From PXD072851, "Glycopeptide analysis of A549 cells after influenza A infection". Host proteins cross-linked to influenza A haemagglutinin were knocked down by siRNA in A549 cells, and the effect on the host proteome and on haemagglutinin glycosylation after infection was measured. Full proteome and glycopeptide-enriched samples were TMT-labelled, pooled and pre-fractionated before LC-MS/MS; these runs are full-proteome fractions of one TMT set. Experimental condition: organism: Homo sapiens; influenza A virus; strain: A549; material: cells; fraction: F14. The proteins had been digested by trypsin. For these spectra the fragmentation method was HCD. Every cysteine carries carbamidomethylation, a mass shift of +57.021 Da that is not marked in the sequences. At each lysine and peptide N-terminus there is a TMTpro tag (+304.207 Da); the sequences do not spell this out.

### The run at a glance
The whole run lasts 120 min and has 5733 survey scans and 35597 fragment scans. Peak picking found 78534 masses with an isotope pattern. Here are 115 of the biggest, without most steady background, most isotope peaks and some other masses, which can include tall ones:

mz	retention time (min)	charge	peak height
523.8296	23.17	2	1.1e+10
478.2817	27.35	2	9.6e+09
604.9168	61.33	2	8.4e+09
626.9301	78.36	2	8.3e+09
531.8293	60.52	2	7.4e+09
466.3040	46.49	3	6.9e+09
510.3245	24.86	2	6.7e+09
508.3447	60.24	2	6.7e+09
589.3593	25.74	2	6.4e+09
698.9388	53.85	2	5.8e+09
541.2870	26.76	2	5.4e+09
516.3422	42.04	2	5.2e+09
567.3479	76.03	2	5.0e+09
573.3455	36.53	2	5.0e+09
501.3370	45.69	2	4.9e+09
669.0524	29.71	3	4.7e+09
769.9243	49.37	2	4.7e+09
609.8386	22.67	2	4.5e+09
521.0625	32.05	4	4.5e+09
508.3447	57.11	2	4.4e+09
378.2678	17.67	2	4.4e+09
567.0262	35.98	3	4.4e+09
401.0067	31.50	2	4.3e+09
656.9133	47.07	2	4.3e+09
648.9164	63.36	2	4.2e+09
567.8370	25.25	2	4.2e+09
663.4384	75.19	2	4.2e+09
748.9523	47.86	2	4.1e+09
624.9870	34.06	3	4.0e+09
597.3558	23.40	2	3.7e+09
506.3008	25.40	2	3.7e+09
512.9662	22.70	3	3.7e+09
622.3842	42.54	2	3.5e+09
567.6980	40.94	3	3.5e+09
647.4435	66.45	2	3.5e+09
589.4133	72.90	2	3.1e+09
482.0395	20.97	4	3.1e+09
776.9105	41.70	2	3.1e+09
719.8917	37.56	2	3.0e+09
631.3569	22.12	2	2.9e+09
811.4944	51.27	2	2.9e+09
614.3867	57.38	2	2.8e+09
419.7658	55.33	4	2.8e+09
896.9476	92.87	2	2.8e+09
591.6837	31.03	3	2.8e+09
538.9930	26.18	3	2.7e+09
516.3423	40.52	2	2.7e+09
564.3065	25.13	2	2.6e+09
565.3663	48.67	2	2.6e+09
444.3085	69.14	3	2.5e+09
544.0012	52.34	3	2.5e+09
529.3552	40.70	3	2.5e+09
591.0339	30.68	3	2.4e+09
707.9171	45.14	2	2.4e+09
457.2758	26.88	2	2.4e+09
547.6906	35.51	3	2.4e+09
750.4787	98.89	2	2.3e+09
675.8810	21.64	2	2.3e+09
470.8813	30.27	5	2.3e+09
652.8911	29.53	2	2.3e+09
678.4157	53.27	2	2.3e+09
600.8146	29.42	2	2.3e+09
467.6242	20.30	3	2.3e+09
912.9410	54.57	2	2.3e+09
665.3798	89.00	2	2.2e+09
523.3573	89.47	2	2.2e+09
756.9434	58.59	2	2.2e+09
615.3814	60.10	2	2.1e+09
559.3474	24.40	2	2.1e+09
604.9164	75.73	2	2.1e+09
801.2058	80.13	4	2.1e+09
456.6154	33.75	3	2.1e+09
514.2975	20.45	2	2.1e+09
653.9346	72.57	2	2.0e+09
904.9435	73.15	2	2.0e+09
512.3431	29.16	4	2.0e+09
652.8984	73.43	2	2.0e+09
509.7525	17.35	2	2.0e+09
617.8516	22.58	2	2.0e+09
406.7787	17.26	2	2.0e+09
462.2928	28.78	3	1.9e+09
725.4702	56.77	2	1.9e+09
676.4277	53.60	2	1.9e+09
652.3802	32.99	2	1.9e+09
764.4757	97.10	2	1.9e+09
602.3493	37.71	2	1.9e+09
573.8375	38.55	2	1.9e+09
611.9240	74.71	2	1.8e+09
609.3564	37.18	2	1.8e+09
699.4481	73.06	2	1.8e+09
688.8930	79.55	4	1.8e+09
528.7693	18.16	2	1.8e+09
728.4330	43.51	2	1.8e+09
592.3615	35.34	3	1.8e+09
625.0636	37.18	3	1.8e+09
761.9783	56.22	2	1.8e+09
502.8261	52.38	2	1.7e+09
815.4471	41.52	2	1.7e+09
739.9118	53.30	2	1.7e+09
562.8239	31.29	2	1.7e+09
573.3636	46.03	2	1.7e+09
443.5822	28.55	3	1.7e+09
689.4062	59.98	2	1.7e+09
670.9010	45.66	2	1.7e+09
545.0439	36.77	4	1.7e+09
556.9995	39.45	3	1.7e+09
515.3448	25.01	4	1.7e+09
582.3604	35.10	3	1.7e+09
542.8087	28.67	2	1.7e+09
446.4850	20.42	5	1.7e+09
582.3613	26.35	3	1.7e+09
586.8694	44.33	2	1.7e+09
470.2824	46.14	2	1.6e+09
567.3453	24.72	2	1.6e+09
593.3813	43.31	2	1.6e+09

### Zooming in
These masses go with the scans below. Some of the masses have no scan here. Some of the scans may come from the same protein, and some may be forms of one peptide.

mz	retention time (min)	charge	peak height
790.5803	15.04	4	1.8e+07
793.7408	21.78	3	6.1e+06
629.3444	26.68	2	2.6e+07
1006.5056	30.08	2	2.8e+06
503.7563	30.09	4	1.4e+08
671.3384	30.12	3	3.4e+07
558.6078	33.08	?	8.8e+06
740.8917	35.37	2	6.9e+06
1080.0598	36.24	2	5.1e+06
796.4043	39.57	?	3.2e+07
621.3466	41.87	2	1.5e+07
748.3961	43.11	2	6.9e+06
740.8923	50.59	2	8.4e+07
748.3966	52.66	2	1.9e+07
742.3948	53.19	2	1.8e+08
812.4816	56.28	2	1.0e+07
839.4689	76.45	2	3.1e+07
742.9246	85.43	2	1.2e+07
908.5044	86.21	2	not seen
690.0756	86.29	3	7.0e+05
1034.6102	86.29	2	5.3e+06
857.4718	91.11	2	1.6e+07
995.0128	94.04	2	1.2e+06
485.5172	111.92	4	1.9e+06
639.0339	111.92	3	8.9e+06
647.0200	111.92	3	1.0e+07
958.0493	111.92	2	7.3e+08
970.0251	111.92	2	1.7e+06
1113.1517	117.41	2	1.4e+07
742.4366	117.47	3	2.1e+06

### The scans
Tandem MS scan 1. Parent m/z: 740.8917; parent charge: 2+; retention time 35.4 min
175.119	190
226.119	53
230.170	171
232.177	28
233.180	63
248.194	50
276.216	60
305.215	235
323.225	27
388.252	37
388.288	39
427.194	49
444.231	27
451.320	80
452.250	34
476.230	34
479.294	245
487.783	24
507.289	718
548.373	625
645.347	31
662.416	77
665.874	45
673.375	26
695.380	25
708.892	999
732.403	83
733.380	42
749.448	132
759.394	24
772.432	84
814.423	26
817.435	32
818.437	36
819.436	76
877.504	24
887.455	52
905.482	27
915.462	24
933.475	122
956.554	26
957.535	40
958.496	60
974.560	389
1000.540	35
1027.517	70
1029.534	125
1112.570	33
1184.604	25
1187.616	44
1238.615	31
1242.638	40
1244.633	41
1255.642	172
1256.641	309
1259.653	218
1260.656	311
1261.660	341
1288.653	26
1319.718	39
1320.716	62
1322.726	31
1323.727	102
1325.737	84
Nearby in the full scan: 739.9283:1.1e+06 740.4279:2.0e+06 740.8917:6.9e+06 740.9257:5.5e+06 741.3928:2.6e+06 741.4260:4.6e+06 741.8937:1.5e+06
First choice: M[Oxidation]AGENQLLER
How sure: 0.65
Close rivals: none
Protein: DNA-dependent protein kinase catalytic subunit (PRKDC, P78527), if the peptide is right
Fragment assignments:
175.119: y1
772.432: y6
958.496: y8
1029.534: y9
452.250: b1
759.394: b5-CH4SO
887.455: b6-CH4SO
1000.540: b7-CH4SO
1288.653: b9-H2O
708.892: p-CH4SO^2+
305.215: tag ion

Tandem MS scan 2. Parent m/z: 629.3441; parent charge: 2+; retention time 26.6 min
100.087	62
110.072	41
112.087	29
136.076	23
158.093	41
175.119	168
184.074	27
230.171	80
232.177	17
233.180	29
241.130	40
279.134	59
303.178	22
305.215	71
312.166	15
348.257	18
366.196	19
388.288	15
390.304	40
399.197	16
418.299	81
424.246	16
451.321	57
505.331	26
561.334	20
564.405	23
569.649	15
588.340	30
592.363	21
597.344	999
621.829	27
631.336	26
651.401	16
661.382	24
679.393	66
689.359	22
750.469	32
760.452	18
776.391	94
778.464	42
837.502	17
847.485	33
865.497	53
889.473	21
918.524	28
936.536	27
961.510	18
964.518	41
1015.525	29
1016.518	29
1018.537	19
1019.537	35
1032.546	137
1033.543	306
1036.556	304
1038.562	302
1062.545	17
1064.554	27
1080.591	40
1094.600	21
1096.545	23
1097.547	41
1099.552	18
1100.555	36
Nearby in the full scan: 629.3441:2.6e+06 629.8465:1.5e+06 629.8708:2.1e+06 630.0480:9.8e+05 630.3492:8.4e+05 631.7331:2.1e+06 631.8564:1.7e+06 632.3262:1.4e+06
First choice: LSSSVSAM[Oxidation]R
How sure: 0.99
Close rivals: none
Protein: CLIP-associating protein 2 (CLASP2, O75122)
Fragment assignments:
175.119: y1
418.299: b1
505.331: b2
592.363: b3
679.393: b4
778.464: b5
865.497: b6
936.536: b7
158.093: y1-NH3
689.359: y7-CH4SO
776.391: y8-CH4SO
661.382: b4-H2O
760.452: b5-H2O
847.485: b6-H2O
918.524: b7-H2O
390.304: a1
651.401: a4
750.469: a5
837.502: a6
597.344: p-CH4SO^2+
112.087: Imm-R-NH3
305.215: tag ion

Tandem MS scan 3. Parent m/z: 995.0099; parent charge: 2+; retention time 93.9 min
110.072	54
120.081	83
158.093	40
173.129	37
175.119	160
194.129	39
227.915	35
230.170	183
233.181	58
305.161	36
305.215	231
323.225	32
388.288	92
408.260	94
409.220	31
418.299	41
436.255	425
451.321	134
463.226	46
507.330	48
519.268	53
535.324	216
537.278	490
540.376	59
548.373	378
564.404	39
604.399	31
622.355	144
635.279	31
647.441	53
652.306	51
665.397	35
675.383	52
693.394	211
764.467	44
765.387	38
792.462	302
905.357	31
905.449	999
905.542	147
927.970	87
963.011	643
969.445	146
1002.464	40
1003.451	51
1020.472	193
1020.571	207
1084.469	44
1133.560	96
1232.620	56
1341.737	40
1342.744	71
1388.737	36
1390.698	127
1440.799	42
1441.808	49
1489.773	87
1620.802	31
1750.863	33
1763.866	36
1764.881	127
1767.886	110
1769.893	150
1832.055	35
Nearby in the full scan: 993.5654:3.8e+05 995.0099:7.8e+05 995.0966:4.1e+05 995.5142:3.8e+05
First choice: MVSAVLN[Deamidated]GM[Oxidation]LDQSFR
How sure: 0.99
Close rivals: none
Protein: DNA-dependent protein kinase catalytic subunit (PRKDC, P78527)
Fragment assignments:
175.119: y1
409.220: y3
537.278: y4
652.306: y5
765.387: y6
969.445: y8
1084.469: y9
436.255: b1
535.324: b2
622.355: b3
693.394: b4
792.462: b5
905.542: b6
1020.571: b7
158.093: y1-NH3
305.161: y2-NH3
519.268: y4-H2O
635.279: y5-NH3
905.449: y8-CH4SO
1020.472: y9-CH4SO
1133.560: y10-CH4SO
1232.620: y11-CH4SO
1390.698: y13-CH4SO
1489.773: y14-CH4SO
675.383: b4-H2O
1388.737: b11-CH4SO
408.260: a1
507.330: a2
665.397: a4
764.467: a5
963.011: p-CH4SO^2+
120.081: Imm-F
305.215: tag ion

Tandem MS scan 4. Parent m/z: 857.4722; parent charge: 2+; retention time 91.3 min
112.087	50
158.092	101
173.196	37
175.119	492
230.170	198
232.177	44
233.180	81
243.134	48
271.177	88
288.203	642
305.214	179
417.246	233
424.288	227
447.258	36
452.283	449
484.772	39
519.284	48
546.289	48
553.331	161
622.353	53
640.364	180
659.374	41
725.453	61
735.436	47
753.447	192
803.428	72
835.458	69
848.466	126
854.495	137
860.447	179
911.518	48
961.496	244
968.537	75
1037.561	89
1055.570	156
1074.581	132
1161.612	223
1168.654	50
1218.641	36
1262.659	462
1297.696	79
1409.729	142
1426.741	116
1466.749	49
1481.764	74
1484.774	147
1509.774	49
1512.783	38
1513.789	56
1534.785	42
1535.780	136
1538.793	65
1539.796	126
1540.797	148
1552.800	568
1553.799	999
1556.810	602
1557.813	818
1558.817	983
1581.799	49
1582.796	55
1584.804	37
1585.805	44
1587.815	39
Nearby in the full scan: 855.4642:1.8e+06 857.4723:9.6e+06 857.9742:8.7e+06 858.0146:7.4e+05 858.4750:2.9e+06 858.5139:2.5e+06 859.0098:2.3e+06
First choice: FTSLTGGSLEELR
How sure: 0.99
Close rivals: none
Protein: DNA-dependent protein kinase catalytic subunit (PRKDC, P78527)
Fragment assignments:
175.119: y1
288.203: y2
417.246: y3
546.289: y4
659.374: y5
803.428: y7
860.447: y8
961.496: y9
1074.581: y10
1161.612: y11
1262.659: y12
452.283: b1
553.331: b2
640.364: b3
753.447: b4
854.495: b5
911.518: b6
968.537: b7
1055.570: b8
1168.654: b9
1297.696: b10
1426.741: b11
158.092: y1-NH3
271.177: y2-NH3
622.353: b3-H2O
735.436: b4-H2O
1037.561: b8-H2O
424.288: a1
725.453: a4
848.466: p-H2O^2+
243.134: internal LE
112.087: Imm-R-NH3
305.214: tag ion

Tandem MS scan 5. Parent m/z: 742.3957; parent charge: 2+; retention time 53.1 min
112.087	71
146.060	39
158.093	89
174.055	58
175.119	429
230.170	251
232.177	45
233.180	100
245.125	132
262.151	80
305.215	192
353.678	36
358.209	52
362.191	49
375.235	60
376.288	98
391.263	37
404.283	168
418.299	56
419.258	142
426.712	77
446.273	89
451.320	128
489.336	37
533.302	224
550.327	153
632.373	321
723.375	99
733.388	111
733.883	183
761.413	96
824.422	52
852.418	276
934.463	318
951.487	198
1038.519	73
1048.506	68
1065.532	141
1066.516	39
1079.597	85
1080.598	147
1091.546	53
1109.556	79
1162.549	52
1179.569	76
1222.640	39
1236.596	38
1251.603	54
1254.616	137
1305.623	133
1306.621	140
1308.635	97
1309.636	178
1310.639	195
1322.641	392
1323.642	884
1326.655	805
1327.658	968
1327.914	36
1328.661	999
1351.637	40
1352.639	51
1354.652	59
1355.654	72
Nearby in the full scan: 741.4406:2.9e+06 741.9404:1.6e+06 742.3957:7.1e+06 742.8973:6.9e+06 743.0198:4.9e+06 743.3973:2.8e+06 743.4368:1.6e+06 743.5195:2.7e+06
First choice: NNW[Trp->Kynurenin]EVSALSR
How sure: 0.90
Close rivals: none
Protein: DNA-dependent protein kinase catalytic subunit (PRKDC, P78527)
Fragment assignments:
175.119: y1
262.151: y2
375.235: y3
446.273: y4
632.373: y6
761.413: y7
1065.532: y9
419.258: b1
533.302: b2
723.375: b3
852.418: b4
951.487: b5
1038.519: b6
1109.556: b7
1222.640: b8
158.093: y1-NH3
245.125: y2-NH3
358.209: y3-NH3
1048.506: y9-NH3
934.463: b5-NH3
1091.546: b7-H2O
391.263: a1
824.422: a4
733.388: p-H2O^2+
733.883: p-NH3^2+
112.087: Imm-R-NH3
305.215: tag ion

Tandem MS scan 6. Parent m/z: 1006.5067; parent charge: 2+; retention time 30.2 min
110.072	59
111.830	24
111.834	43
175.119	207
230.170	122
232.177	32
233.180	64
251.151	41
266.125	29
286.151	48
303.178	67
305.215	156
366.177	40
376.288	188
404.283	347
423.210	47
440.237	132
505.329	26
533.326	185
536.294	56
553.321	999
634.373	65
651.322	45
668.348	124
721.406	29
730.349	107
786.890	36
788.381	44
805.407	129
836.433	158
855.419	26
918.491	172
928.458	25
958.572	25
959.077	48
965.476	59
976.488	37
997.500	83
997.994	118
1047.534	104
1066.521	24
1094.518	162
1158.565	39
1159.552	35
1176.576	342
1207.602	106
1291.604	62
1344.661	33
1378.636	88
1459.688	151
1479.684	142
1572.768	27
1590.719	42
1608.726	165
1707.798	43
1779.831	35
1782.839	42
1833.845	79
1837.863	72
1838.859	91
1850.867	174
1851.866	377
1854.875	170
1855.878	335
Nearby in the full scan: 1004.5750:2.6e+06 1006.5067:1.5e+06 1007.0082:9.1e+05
First choice: VETSDEEIHDLHQR
How sure: 0.99
Close rivals: none
Protein: Epoxide hydrolase 1 (EPHX1, P07099)
Fragment assignments:
175.119: y1
303.178: y2
440.237: y3
553.321: y4
668.348: y5
805.407: y6
918.491: y7
1047.534: y8
1176.576: y9
1291.604: y10
1378.636: y11
1479.684: y12
1608.726: y13
404.283: b1
533.326: b2
634.373: b3
721.406: b4
836.433: b5
965.476: b6
1094.518: b7
1207.602: b8
1344.661: b9
1459.688: b10
730.349: b10^2+
1572.768: b11
786.890: b11^2+
855.419: b12^2+
286.151: y2-NH3
423.210: y3-NH3
536.294: y4-NH3
651.322: y5-NH3
788.381: y6-NH3
1158.565: y9-H2O
1159.552: y9-NH3
1590.719: y13-H2O
376.288: a1
505.329: a2
1066.521: a7
997.500: p-H2O^2+
997.994: p-NH3^2+
251.151: internal IH
266.125: internal HQ
366.177: internal IHD
110.072: Imm-H
305.215: tag ion

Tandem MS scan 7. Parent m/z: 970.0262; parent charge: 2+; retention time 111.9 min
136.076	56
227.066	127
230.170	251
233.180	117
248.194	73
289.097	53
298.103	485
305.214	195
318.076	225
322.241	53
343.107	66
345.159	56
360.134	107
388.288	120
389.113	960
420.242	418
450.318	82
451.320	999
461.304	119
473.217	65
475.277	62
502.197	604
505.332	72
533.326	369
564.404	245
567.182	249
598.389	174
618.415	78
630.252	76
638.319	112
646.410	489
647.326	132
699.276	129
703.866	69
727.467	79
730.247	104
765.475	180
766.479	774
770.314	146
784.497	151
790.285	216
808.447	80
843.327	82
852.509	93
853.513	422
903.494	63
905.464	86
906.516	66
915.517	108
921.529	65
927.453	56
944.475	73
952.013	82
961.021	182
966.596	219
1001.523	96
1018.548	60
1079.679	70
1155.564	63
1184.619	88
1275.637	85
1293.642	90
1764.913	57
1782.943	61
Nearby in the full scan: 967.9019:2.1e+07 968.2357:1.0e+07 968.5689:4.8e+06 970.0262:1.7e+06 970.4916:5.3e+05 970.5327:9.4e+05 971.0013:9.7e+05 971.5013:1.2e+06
First choice: DILPCLDGYLK + an aluminium ion in place of three protons (+23.958 Da) (site open)
How sure: 0.90
Close rivals: none
Protein: DNA-dependent protein kinase catalytic subunit (PRKDC, P78527)
Fragment assignments:
451.320: y1
564.404: y2
727.467: y3
784.497: y4
1293.642: y8
647.326: y8^2+
703.866: y9^2+
420.242: b1
533.326: b2
646.410: b3
903.494: b5
1155.564: b7
766.479: y4-H2O
905.464: y5-H2O
1018.548: y6-H2O
1275.637: y8-H2O
638.319: y8-H2O^2+
505.332: a2
618.415: a3
961.021: p-H2O^2+
567.182: internal PCLD[Cation:Al]G
730.247: internal PCLD[Cation:Al]GY
136.076: Imm-Y
305.214: tag ion

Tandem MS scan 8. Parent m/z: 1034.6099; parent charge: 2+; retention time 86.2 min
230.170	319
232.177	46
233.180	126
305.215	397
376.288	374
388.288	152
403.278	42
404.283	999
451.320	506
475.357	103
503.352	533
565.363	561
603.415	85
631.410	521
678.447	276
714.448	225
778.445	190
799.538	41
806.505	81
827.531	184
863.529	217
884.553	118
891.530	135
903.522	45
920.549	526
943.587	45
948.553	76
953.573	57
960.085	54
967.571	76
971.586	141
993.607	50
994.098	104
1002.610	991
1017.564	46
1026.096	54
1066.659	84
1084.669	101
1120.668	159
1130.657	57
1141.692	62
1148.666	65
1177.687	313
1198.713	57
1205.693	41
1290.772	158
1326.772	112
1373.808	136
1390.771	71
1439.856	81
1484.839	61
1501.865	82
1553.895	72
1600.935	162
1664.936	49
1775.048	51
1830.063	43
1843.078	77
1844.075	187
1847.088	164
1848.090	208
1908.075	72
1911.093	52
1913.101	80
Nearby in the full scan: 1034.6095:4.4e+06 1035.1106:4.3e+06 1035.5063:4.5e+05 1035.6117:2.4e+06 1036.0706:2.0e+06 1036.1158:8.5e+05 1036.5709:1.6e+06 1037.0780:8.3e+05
First choice: VVQM[Oxidation]LGSLGGQINK
How sure: 0.99
Close rivals: none
Protein: DNA-dependent protein kinase catalytic subunit (PRKDC, P78527)
Fragment assignments:
451.320: y1
565.363: y2
678.447: y3
806.505: y4
863.529: y5
920.549: y6
1120.668: y8
1177.687: y9
1290.772: y10
1664.936: y13
404.283: b1
503.352: b2
631.410: b3
778.445: b4
891.530: b5
948.553: b6
1148.666: b8
1205.693: b9
1390.771: b11
903.522: y6-NH3
1373.808: y11-CH4SO
1501.865: y12-CH4SO
1600.935: y13-CH4SO
714.448: b4-CH4SO
827.531: b5-CH4SO
884.553: b6-CH4SO
971.586: b7-CH4SO
1017.564: b7-H2O
1084.669: b8-CH4SO
1130.657: b8-H2O
1141.692: b9-CH4SO
1198.713: b10-CH4SO
1326.772: b11-CH4SO
1439.856: b12-CH4SO
1553.895: b13-CH4SO
376.288: a1
475.357: a2
603.415: a3
1002.610: p-CH4SO^2+
1026.096: p-NH3^2+
305.215: tag ion

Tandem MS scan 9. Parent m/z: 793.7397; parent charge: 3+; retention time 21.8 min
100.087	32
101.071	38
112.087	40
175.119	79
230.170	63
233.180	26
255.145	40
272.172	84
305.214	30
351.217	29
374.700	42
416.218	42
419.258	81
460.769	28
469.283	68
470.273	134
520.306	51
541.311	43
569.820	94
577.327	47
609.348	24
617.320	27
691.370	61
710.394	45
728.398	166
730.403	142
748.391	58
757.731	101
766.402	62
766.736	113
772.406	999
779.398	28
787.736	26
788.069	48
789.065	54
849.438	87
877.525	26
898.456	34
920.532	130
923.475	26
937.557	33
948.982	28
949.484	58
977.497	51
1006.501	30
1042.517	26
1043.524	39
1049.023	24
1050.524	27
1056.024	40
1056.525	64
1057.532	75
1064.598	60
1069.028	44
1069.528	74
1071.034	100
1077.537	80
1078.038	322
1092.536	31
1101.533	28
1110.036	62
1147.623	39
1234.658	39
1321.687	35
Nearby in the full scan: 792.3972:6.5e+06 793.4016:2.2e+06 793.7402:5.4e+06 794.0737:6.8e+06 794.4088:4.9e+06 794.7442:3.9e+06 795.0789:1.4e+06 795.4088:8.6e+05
First choice: NTGNGTQSSM[Oxidation]GSPLTRPTPR
How sure: 0.99
Close rivals: none
Protein: CLIP-associating protein 2 (CLASP2, O75122)
Fragment assignments:
175.119: y1
272.172: y2
470.273: y4
937.557: y8
469.283: y8^2+
541.311: y10^2+
419.258: b1
520.306: b2
577.327: b3
691.370: b4
748.391: b5
849.438: b6
977.497: b7
255.145: y2-NH3
609.348: y5-NH3
710.394: y6-NH3
920.532: y8-NH3
460.769: y8-NH3^2+
772.406: p-CH4SO^3+
787.736: p-H2O^3+
788.069: p-NH3^3+
101.071: Imm-Q
112.087: Imm-R-NH3
305.214: tag ion

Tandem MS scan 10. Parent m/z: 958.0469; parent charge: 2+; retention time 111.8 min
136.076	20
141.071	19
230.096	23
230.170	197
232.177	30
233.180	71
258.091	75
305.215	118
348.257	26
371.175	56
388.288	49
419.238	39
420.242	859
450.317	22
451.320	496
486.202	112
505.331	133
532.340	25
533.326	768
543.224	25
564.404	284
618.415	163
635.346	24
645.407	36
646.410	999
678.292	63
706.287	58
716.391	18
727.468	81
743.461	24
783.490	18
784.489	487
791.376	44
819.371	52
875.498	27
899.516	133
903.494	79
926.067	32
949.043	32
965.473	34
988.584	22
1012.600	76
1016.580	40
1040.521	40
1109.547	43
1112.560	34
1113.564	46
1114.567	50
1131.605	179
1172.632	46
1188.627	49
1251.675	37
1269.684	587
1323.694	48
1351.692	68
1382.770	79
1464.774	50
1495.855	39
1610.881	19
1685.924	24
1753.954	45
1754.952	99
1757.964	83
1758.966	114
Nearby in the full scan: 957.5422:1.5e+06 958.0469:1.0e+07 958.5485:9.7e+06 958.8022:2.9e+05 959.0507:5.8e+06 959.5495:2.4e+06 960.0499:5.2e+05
Relative to scan 7, this peptide measures about 23.96 Da lighter. The peaks in common include that scan's b1, b2, b3, b5, y1, y2, y3 and y4. Shifted by that mass, divided by the ion's charge: that scan's b7 to 1131.605, y8 to 1269.684, y8^2+ to 635.346.
First choice: DILPCLDGYLK
How sure: 0.99
Close rivals: none
Protein: DNA-dependent protein kinase catalytic subunit (PRKDC, P78527)
Fragment assignments:
451.320: y1
564.404: y2
727.468: y3
784.489: y4
899.516: y5
1012.600: y6
1172.632: y7
1269.684: y8
635.346: y8^2+
1382.770: y9
1495.855: y10
420.242: b1
533.326: b2
646.410: b3
743.461: b4
903.494: b5
1016.580: b6
1131.605: b7
1188.627: b8
1351.692: b9
1464.774: b10
1251.675: y8-H2O
505.331: a2
618.415: a3
875.498: a5
988.584: a6
1323.694: a9
949.043: p-H2O^2+
230.096: internal PC-CO
258.091: internal PC
371.175: internal LPC
486.202: internal PCLD
543.224: internal PCLDG
706.287: internal PCLDGY
136.076: Imm-Y
305.215: tag ion

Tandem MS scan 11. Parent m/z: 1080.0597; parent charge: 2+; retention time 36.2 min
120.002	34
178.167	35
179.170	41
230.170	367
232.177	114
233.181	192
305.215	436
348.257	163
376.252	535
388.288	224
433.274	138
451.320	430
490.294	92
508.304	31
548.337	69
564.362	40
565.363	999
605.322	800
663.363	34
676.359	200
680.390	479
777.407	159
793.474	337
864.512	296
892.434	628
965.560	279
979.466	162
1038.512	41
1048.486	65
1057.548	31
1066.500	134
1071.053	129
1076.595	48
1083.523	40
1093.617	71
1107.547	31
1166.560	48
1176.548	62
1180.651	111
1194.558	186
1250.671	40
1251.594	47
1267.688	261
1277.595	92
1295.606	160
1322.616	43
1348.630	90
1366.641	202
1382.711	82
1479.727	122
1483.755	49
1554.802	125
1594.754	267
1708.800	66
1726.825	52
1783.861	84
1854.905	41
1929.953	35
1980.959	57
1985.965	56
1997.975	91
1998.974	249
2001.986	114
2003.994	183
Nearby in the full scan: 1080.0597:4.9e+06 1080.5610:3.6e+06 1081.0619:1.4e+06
First choice: AGGDATDSSQTALDNK
How sure: 0.99
Close rivals: none
Protein: CLIP-associating protein 2 (CLASP2, O75122)
Fragment assignments:
451.320: y1
565.363: y2
680.390: y3
793.474: y4
864.512: y5
965.560: y6
1093.617: y7
1180.651: y8
1267.688: y9
1382.711: y10
1483.755: y11
1554.802: y12
1783.861: y15
376.252: b1
433.274: b2
490.294: b3
605.322: b4
676.359: b5
777.407: b6
892.434: b7
979.466: b8
1066.500: b9
1194.558: b10
1295.606: b11
1366.641: b12
1479.727: b13
1594.754: b14
1708.800: b15
548.337: y2-NH3
663.363: y3-NH3
1076.595: y7-NH3
1048.486: b9-H2O
1176.548: b10-H2O
1277.595: b11-H2O
1348.630: b12-H2O
348.257: a1
1166.560: a10
1071.053: p-H2O^2+
305.215: tag ion

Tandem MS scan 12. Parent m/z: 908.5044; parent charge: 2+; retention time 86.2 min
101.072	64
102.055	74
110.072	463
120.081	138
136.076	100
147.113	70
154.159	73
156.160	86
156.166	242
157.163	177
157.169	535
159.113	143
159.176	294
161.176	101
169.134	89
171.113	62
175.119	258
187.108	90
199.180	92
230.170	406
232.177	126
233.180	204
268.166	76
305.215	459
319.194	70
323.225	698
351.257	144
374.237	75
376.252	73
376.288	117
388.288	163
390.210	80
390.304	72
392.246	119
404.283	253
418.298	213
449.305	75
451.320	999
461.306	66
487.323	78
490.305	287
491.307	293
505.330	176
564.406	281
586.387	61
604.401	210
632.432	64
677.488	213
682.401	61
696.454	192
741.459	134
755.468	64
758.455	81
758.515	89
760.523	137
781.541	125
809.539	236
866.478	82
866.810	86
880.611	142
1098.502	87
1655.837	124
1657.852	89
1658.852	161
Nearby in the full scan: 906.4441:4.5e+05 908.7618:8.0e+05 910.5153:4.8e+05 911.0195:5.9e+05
First choice: not identified

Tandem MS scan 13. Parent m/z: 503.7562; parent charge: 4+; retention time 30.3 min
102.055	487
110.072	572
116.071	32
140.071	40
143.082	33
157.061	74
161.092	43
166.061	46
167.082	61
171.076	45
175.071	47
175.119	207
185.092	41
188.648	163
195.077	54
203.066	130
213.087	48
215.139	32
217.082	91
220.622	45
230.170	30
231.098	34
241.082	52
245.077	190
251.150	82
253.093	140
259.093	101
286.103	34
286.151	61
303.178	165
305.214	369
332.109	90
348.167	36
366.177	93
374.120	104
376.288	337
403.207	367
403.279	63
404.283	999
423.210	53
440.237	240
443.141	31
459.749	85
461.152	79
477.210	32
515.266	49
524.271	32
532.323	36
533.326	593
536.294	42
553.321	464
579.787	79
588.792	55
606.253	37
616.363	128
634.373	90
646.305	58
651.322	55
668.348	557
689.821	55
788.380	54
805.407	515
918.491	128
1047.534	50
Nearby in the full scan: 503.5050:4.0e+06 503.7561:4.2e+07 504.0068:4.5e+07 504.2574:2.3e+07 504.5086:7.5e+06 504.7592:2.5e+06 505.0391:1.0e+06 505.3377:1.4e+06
Same neutral mass as scan 6, at another charge and at about the same time. The peaks in common include that scan's y1, y2, y3, y4, y5, y6, y7 and y8.
First choice: VETSDEEIHDLHQR
How sure: 0.99
Close rivals: none
Protein: Epoxide hydrolase 1 (EPHX1, P07099)
Fragment assignments:
175.119: y1
303.178: y2
440.237: y3
220.622: y3^2+
553.321: y4
668.348: y5
805.407: y6
403.207: y6^2+
918.491: y7
459.749: y7^2+
1047.534: y8
524.271: y8^2+
588.792: y9^2+
646.305: y10^2+
689.821: y11^2+
404.283: b1
533.326: b2
634.373: b3
286.151: y2-NH3
423.210: y3-NH3
536.294: y4-NH3
651.322: y5-NH3
788.380: y6-NH3
515.266: y8-H2O^2+
579.787: y9-H2O^2+
616.363: b3-H2O
376.288: a1
175.071: internal SD-CO
203.066: internal SD
213.087: internal ET-H2O
217.082: internal DE-CO
231.098: internal ET
241.082: internal EE-H2O
245.077: internal DE
251.150: internal IH
253.093: internal HD
259.093: internal EE
332.109: internal SDE
366.177: internal IHD
374.120: internal DEE
461.152: internal SDEE
102.055: Imm-E
110.072: Imm-H
305.214: tag ion

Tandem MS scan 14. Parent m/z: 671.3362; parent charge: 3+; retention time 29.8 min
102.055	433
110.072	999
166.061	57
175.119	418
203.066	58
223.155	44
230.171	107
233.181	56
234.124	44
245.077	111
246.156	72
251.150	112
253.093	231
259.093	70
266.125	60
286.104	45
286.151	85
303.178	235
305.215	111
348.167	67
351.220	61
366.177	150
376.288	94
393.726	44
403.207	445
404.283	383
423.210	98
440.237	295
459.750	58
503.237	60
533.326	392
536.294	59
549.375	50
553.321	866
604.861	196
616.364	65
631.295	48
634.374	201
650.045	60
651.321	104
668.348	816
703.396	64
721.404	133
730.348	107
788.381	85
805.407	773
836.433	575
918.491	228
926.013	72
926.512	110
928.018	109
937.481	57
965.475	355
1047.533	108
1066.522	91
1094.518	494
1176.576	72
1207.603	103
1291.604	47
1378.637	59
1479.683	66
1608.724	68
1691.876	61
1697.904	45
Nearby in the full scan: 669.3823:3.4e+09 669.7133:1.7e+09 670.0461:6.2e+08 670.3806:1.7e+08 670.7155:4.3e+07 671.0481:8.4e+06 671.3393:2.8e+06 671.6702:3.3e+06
Same neutral mass as scan 13, at another charge. Recurring here: scan 13's y3, y4, y5, y6, y6^2+, y7, y7^2+ and y8.
First choice: VETSDEEIHDLHQR
How sure: 0.99
Close rivals: none
Protein: Epoxide hydrolase 1 (EPHX1, P07099)
Fragment assignments:
175.119: y1
303.178: y2
440.237: y3
553.321: y4
668.348: y5
805.407: y6
403.207: y6^2+
918.491: y7
459.750: y7^2+
1047.533: y8
1176.576: y9
1291.604: y10
1378.637: y11
1479.683: y12
1608.724: y13
404.283: b1
533.326: b2
634.374: b3
721.404: b4
836.433: b5
965.475: b6
1094.518: b7
1207.603: b8
730.348: b10^2+
286.151: y2-NH3
423.210: y3-NH3
536.294: y4-NH3
651.321: y5-NH3
788.381: y6-NH3
616.364: b3-H2O
703.396: b4-H2O
376.288: a1
937.481: a6
1066.522: a7
203.066: internal SD
223.155: internal IH-CO
245.077: internal DE
251.150: internal IH
253.093: internal HD
259.093: internal EE
266.125: internal HQ
366.177: internal IHD
503.237: internal HDLH
102.055: Imm-E
110.072: Imm-H
305.215: tag ion

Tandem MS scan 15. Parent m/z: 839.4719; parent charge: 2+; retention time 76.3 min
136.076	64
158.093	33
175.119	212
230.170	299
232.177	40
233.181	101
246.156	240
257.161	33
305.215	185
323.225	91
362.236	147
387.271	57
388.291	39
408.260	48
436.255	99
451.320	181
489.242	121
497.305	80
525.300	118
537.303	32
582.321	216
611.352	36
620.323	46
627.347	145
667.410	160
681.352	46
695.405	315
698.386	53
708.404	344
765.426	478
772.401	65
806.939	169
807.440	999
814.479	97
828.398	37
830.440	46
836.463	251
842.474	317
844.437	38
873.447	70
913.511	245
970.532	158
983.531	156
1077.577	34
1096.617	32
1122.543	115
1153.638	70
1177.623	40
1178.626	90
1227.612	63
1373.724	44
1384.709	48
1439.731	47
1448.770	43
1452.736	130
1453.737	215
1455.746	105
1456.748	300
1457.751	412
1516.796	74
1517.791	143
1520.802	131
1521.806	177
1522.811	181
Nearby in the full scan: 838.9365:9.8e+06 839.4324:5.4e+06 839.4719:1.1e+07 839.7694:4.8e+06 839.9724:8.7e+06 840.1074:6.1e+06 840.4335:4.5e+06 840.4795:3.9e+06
First choice: GYGLFAGPCK
How sure: 0.99
Close rivals: none
Protein: DNA-dependent protein kinase catalytic subunit (PRKDC, P78527)
Fragment assignments:
451.320: y1
611.352: y2
708.404: y3
765.426: y4
836.463: y5
983.531: y6
1096.617: y7
1153.638: y8
362.236: b1
525.300: b2
582.321: b3
695.405: b4
842.474: b5
913.511: b6
970.532: b7
1227.612: b9
497.305: a2
667.410: a4
814.479: a5
136.076: Imm-Y
305.215: tag ion

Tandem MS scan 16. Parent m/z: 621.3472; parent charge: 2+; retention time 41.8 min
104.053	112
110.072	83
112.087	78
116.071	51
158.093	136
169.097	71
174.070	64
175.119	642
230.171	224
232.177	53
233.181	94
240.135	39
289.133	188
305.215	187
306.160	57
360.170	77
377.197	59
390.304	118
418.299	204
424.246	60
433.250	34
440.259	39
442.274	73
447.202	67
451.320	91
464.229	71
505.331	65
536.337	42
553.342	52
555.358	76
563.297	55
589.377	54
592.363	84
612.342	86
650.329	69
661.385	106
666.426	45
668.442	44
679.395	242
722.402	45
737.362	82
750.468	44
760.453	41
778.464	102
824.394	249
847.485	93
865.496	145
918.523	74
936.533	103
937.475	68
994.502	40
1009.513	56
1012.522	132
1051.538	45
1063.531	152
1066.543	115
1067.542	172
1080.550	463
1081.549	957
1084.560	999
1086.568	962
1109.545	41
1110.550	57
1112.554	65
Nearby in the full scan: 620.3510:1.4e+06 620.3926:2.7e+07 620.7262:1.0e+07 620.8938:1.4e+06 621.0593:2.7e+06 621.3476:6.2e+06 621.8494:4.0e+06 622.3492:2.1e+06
Against scan 2, this peptide measures about 15.99 Da lighter. The peaks in common include that scan's b1, b2, b3, b4, b5, b6, b7 and y1.
First choice: LSSSVSAMR
How sure: 0.99
Close rivals: none
Protein: CLIP-associating protein 2 (CLASP2, O75122)
Fragment assignments:
175.119: y1
306.160: y2
377.197: y3
464.229: y4
563.297: y5
650.329: y6
737.362: y7
824.394: y8
418.299: b1
505.331: b2
592.363: b3
679.395: b4
778.464: b5
865.496: b6
936.533: b7
158.093: y1-NH3
289.133: y2-NH3
360.170: y3-NH3
447.202: y4-NH3
661.385: b4-H2O
760.453: b5-H2O
847.485: b6-H2O
918.523: b7-H2O
390.304: a1
750.468: a5
612.342: p-H2O^2+
104.053: Imm-M
112.087: Imm-R-NH3
305.215: tag ion

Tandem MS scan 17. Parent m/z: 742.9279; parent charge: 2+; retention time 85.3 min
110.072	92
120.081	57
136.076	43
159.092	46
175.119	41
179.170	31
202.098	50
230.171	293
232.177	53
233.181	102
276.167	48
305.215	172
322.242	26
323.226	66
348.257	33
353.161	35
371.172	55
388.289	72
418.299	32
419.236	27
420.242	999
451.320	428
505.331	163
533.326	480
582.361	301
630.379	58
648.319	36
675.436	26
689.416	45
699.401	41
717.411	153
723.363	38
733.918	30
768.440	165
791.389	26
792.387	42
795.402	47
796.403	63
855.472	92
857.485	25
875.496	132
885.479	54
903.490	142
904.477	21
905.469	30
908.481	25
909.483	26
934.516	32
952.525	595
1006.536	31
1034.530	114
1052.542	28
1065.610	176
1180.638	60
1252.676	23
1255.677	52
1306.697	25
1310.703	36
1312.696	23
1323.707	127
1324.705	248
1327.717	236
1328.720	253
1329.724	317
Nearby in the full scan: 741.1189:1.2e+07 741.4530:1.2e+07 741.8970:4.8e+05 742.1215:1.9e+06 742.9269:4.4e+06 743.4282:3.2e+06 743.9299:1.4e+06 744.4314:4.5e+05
First choice: DLPSWMK
How sure: 0.99
Close rivals: none
Protein: DNA-dependent protein kinase catalytic subunit (PRKDC, P78527)
Fragment assignments:
451.320: y1
582.361: y2
768.440: y3
855.472: y4
952.525: y5
1065.610: y6
420.242: b1
533.326: b2
630.379: b3
717.411: b4
903.490: b5
1034.530: b6
419.236: y4-H2O^2+
934.516: y5-H2O
699.401: b4-H2O
885.479: b5-H2O
505.331: a2
689.416: a4
875.496: a5
1006.536: a6
733.918: p-H2O^2+
353.161: internal PSW-H2O
371.172: internal PSW
159.092: Imm-W
305.215: tag ion

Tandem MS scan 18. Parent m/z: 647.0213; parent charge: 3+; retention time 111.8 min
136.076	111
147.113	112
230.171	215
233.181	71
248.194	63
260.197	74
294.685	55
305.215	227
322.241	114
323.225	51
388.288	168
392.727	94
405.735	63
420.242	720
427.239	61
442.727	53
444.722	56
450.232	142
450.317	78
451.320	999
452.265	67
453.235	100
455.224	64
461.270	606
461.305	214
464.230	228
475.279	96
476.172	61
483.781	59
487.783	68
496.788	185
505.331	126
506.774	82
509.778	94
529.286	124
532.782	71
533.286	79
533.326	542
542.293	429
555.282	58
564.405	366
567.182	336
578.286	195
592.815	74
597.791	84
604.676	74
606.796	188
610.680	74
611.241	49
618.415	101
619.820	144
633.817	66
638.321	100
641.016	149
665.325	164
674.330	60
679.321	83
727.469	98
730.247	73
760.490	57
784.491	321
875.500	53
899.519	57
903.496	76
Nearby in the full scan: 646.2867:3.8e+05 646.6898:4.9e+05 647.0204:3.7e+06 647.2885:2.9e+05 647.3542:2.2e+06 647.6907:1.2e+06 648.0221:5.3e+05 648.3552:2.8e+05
The same neutral mass as scan 7, in a different charge state and at about the same time. Shared peaks include that scan's b1, b2, b5, y1, y2, y3 and y4.
First choice: DILPCLDGYLK and an aluminium ion in place of three protons (+23.958 Da), position not fixed by the fragments
How sure: 0.90
Close rivals: none
Protein: DNA-dependent protein kinase catalytic subunit (PRKDC, P78527)
Fragment assignments:
451.320: y1
564.405: y2
727.469: y3
784.491: y4
420.242: b1
533.326: b2
903.496: b5
453.235: y5-H2O^2+
509.778: y6-H2O^2+
638.321: y8-H2O^2+
505.331: a2
618.415: a3
875.500: a5
641.016: p-H2O^3+
567.182: internal PCLD[Cation:Al]G
730.247: internal PCLD[Cation:Al]GY
136.076: Imm-Y
305.215: tag ion

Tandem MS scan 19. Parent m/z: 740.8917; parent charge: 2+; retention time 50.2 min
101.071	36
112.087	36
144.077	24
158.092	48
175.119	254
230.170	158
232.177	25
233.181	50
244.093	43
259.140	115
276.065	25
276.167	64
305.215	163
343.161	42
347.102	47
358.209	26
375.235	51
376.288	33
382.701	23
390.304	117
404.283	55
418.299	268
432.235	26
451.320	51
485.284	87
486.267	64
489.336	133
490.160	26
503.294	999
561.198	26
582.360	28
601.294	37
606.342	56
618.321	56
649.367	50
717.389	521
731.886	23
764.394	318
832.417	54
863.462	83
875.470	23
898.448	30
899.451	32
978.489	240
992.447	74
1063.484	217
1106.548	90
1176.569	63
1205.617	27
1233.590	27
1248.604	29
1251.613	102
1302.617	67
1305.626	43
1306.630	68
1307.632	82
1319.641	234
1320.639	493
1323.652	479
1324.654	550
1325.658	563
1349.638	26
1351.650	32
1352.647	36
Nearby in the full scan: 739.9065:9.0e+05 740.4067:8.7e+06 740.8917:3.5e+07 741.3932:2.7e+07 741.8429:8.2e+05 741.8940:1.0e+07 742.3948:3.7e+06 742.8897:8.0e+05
First choice: LACDVDQVTR
How sure: 0.99
Close rivals: none
Protein: DNA-dependent protein kinase catalytic subunit (PRKDC, P78527)
Fragment assignments:
175.119: y1
276.167: y2
375.235: y3
503.294: y4
618.321: y5
717.389: y6
832.417: y7
992.447: y8
1063.484: y9
418.299: b1
489.336: b2
649.367: b3
764.394: b4
863.462: b5
978.489: b6
1106.548: b7
1205.617: b8
158.092: y1-NH3
259.140: y2-NH3
358.209: y3-NH3
485.284: y4-H2O
486.267: y4-NH3
601.294: y5-NH3
390.304: a1
731.886: p-H2O^2+
244.093: internal DQ
276.065: internal CD
343.161: internal VDQ
347.102: internal ACD
490.160: internal CDVD
101.071: Imm-Q
112.087: Imm-R-NH3
305.215: tag ion

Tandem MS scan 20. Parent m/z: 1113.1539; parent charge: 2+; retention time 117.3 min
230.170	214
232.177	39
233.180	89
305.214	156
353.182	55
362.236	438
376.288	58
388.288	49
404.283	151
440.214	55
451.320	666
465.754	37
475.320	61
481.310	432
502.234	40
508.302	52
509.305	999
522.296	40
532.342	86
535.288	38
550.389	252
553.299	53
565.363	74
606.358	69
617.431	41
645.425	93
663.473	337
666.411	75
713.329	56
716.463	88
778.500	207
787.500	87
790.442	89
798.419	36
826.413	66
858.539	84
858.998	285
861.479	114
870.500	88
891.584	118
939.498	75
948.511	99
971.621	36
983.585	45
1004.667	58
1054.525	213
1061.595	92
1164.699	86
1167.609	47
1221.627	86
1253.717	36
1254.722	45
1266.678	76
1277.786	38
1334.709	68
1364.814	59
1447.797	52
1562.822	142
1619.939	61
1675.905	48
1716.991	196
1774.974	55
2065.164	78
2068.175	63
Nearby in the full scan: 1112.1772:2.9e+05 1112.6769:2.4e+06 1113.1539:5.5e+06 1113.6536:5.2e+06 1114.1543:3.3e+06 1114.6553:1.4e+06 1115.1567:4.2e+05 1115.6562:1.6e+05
First choice: GFPPSASLCLLDLVK
How sure: 0.99
Close rivals: none
Protein: DNA-dependent protein kinase catalytic subunit (PRKDC, P78527)
Fragment assignments:
451.320: y1
550.389: y2
663.473: y3
778.500: y4
891.584: y5
1004.667: y6
1164.699: y7
1277.786: y8
1364.814: y9
1619.939: y12
1716.991: y13
858.998: y13^2+
362.236: b1
509.305: b2
606.358: b3
790.442: b5
861.479: b6
948.511: b7
1061.595: b8
1221.627: b9
1334.709: b10
1447.797: b11
1562.822: b12
1675.905: b13
1774.974: b14
481.310: a2
353.182: internal PPSA
440.214: internal PPSAS
502.234: internal CLLD
553.299: internal PPSASL
305.214: tag ion
Probable co-eluting peptide: VAGIAAALGGGVLGFTGGK (2+, m/z 1112.67): b2 475.320, b3 532.342, y3 565.363, b4 645.425, y4 666.411, b5 716.463, b6 787.500, b7 858.539, y6 870.500, b8 971.621, y7 983.585, y11 1253.717

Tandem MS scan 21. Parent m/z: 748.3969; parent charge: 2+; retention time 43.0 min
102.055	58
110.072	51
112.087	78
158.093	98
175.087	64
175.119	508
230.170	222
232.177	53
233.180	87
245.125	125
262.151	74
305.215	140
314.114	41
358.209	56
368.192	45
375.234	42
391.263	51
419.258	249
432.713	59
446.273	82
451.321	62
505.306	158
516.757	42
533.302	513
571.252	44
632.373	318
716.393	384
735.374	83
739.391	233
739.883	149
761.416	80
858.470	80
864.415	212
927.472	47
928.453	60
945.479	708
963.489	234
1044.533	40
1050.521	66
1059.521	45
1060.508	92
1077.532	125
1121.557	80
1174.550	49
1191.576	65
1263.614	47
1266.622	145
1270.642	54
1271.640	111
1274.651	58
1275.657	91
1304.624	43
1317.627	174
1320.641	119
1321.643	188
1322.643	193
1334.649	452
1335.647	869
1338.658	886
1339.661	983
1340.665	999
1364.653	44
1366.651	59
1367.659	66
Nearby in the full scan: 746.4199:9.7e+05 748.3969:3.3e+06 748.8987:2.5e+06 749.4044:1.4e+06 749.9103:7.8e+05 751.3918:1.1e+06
Compared with scan 5, the neutral mass is about 12.00 Da heavier. Recurring here: scan 5's b1, b2, y1, y2, y3, y4, y6 and y7. Moved by the same mass: that scan's b3 to 735.374, b4 to 864.415, b5 to 963.489, b6 to 1050.521, b7 to 1121.557.
First choice: NNW[Oxidation]EVSALSR
How sure: 0.75
Close rivals: none
Protein: DNA-dependent protein kinase catalytic subunit (PRKDC, P78527), if the peptide is right
Fragment assignments:
175.119: y1
262.151: y2
375.234: y3
446.273: y4
632.373: y6
761.416: y7
1077.532: y9
419.258: b1
533.302: b2
735.374: b3
864.415: b4
963.489: b5
1050.521: b6
1121.557: b7
158.093: y1-NH3
245.125: y2-NH3
358.209: y3-NH3
1059.521: y9-H2O
1060.508: y9-NH3
945.479: b5-H2O
391.263: a1
505.306: a2
739.391: p-H2O^2+
739.883: p-NH3^2+
102.055: Imm-E
112.087: Imm-R-NH3
305.215: tag ion

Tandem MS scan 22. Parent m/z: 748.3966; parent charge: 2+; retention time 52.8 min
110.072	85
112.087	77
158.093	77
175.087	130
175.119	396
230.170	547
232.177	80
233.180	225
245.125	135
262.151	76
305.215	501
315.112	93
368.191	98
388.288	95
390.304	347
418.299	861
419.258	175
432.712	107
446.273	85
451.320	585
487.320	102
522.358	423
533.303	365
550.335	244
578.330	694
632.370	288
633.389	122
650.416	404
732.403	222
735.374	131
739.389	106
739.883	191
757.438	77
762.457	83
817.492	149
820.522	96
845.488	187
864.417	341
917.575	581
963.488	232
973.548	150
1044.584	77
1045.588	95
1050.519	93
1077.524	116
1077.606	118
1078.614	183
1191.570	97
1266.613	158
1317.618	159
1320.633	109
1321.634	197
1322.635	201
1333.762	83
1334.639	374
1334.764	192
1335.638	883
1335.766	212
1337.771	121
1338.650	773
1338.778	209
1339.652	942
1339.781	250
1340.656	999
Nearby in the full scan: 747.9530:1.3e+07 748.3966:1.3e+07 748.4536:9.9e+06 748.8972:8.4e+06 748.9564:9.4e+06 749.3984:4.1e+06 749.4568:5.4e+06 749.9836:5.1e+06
Against scan 5, the neutral mass is about 12.00 Da heavier. The peaks in common include scan 5's b1, b2, y1, y2, y4 and y6. Moved by the same mass: scan 5's b3 to 735.374, b4 to 864.417, b5 to 963.488, b6 to 1050.519, y9 to 1077.524.
First choice: NNW[Oxidation]EVSALSR
How sure: 0.70
Close rivals: none
Protein: DNA-dependent protein kinase catalytic subunit (PRKDC, P78527), if the peptide is right
Fragment assignments:
175.119: y1
262.151: y2
446.273: y4
632.370: y6
1077.524: y9
419.258: b1
533.303: b2
735.374: b3
864.417: b4
963.488: b5
1050.519: b6
158.093: y1-NH3
245.125: y2-NH3
739.389: p-H2O^2+
739.883: p-NH3^2+
112.087: Imm-R-NH3
305.215: tag ion

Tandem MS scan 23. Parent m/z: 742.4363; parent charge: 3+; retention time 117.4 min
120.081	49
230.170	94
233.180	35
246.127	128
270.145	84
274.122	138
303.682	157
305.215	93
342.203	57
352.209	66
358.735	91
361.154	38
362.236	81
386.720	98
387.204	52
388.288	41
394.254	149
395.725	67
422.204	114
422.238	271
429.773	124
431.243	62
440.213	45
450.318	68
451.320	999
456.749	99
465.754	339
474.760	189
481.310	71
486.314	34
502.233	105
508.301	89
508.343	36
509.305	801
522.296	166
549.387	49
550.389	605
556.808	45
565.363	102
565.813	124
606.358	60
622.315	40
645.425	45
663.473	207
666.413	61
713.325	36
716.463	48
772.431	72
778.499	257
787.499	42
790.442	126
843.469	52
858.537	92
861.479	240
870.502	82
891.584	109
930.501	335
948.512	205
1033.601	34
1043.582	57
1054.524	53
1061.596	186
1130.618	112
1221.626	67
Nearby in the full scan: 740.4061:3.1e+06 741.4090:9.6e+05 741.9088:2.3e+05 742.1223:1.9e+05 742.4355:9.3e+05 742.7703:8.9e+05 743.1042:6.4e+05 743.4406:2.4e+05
The same neutral mass as scan 20, in a different charge state and at about the same time. Shared peaks include scan 20's b7, b8, b9, y1, y2, y3, y4 and y5.
First choice: GFPPSASLCLLDLVK
How sure: 0.99
Close rivals: none
Protein: DNA-dependent protein kinase catalytic subunit (PRKDC, P78527)
Fragment assignments:
451.320: y1
550.389: y2
663.473: y3
778.499: y4
891.584: y5
362.236: b1
509.305: b2
606.358: b3
790.442: b5
861.479: b6
948.512: b7
1061.596: b8
1221.626: b9
772.431: b5-H2O
843.469: b6-H2O
930.501: b7-H2O
1043.582: b8-H2O
481.310: a2
1033.601: a8
246.127: internal LC-CO
274.122: internal LC
342.203: internal LLD
361.154: internal SLC
387.204: internal LCL
440.213: internal PPSAS
502.233: internal CLLD
120.081: Imm-F
305.215: tag ion
Probable co-eluting peptide: VAGIAAALGGGVLGFTGGK (3+, m/z 742.12): y2 508.343, y3 565.363, b4 645.425, y4 666.413, b5 716.463, b6 787.499, b7 858.537, y6 870.502

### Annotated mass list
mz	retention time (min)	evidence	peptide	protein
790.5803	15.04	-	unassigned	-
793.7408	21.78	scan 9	NTGNGTQSSM[Oxidation]GSPLTRPTPR	CLASP2
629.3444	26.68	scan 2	LSSSVSAM[Oxidation]R	CLASP2
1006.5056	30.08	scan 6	VETSDEEIHDLHQR	EPHX1
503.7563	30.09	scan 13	VETSDEEIHDLHQR	EPHX1
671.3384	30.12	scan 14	VETSDEEIHDLHQR	EPHX1
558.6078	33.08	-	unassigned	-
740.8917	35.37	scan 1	M[Oxidation]AGENQLLER (uncertain)	PRKDC, if the peptide is right
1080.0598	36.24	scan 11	AGGDATDSSQTALDNK	CLASP2
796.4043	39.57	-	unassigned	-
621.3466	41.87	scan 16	LSSSVSAMR	CLASP2
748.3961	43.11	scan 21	NNW[Oxidation]EVSALSR (uncertain)	PRKDC, if the peptide is right
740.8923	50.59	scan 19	LACDVDQVTR	PRKDC
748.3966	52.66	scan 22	NNW[Oxidation]EVSALSR (uncertain)	PRKDC, if the peptide is right
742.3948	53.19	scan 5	NNW[Trp->Kynurenin]EVSALSR	PRKDC
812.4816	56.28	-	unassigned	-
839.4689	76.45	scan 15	GYGLFAGPCK	PRKDC
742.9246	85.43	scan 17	DLPSWMK	PRKDC
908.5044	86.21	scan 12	unassigned	-
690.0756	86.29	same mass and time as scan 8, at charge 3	VVQM[Oxidation]LGSLGGQINK	PRKDC
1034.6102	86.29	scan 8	VVQM[Oxidation]LGSLGGQINK	PRKDC
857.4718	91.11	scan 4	FTSLTGGSLEELR	PRKDC
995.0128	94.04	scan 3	MVSAVLN[Deamidated]GM[Oxidation]LDQSFR	PRKDC
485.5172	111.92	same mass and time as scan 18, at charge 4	DILPCLDGYLK plus an aluminium ion in place of three protons (+23.958 Da), site not determined	PRKDC
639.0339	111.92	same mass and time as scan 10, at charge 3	DILPCLDGYLK	PRKDC
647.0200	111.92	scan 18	DILPCLDGYLK + an aluminium ion in place of three protons (+23.958 Da) (site open)	PRKDC
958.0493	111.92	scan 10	DILPCLDGYLK	PRKDC
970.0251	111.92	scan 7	DILPCLDGYLK plus an aluminium ion in place of three protons (+23.958 Da), site not determined	PRKDC
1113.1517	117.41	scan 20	GFPPSASLCLLDLVK	PRKDC
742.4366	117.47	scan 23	GFPPSASLCLLDLVK	PRKDC

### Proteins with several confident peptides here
- Scans 2, 9, 11 and 16: 3 peptides of CLIP-associating protein 2 (CLASP2, O75122). These scans cover residues 582-590, 881-900 and 986-1001 of its 1294 residues.
- Scans 3, 4, 5, 7, 8, 10, 15, 17, 18, 19, 20 and 23: 9 peptides of DNA-dependent protein kinase catalytic subunit (PRKDC, P78527). These scans cover residues 365-374, 791-801, 811-820, 855-868, 972-981, 1156-1170, 1592-1606, 1699-1711 and 2121-2127 of its 4128 residues. Scans 1, 21 and 22 may belong here too.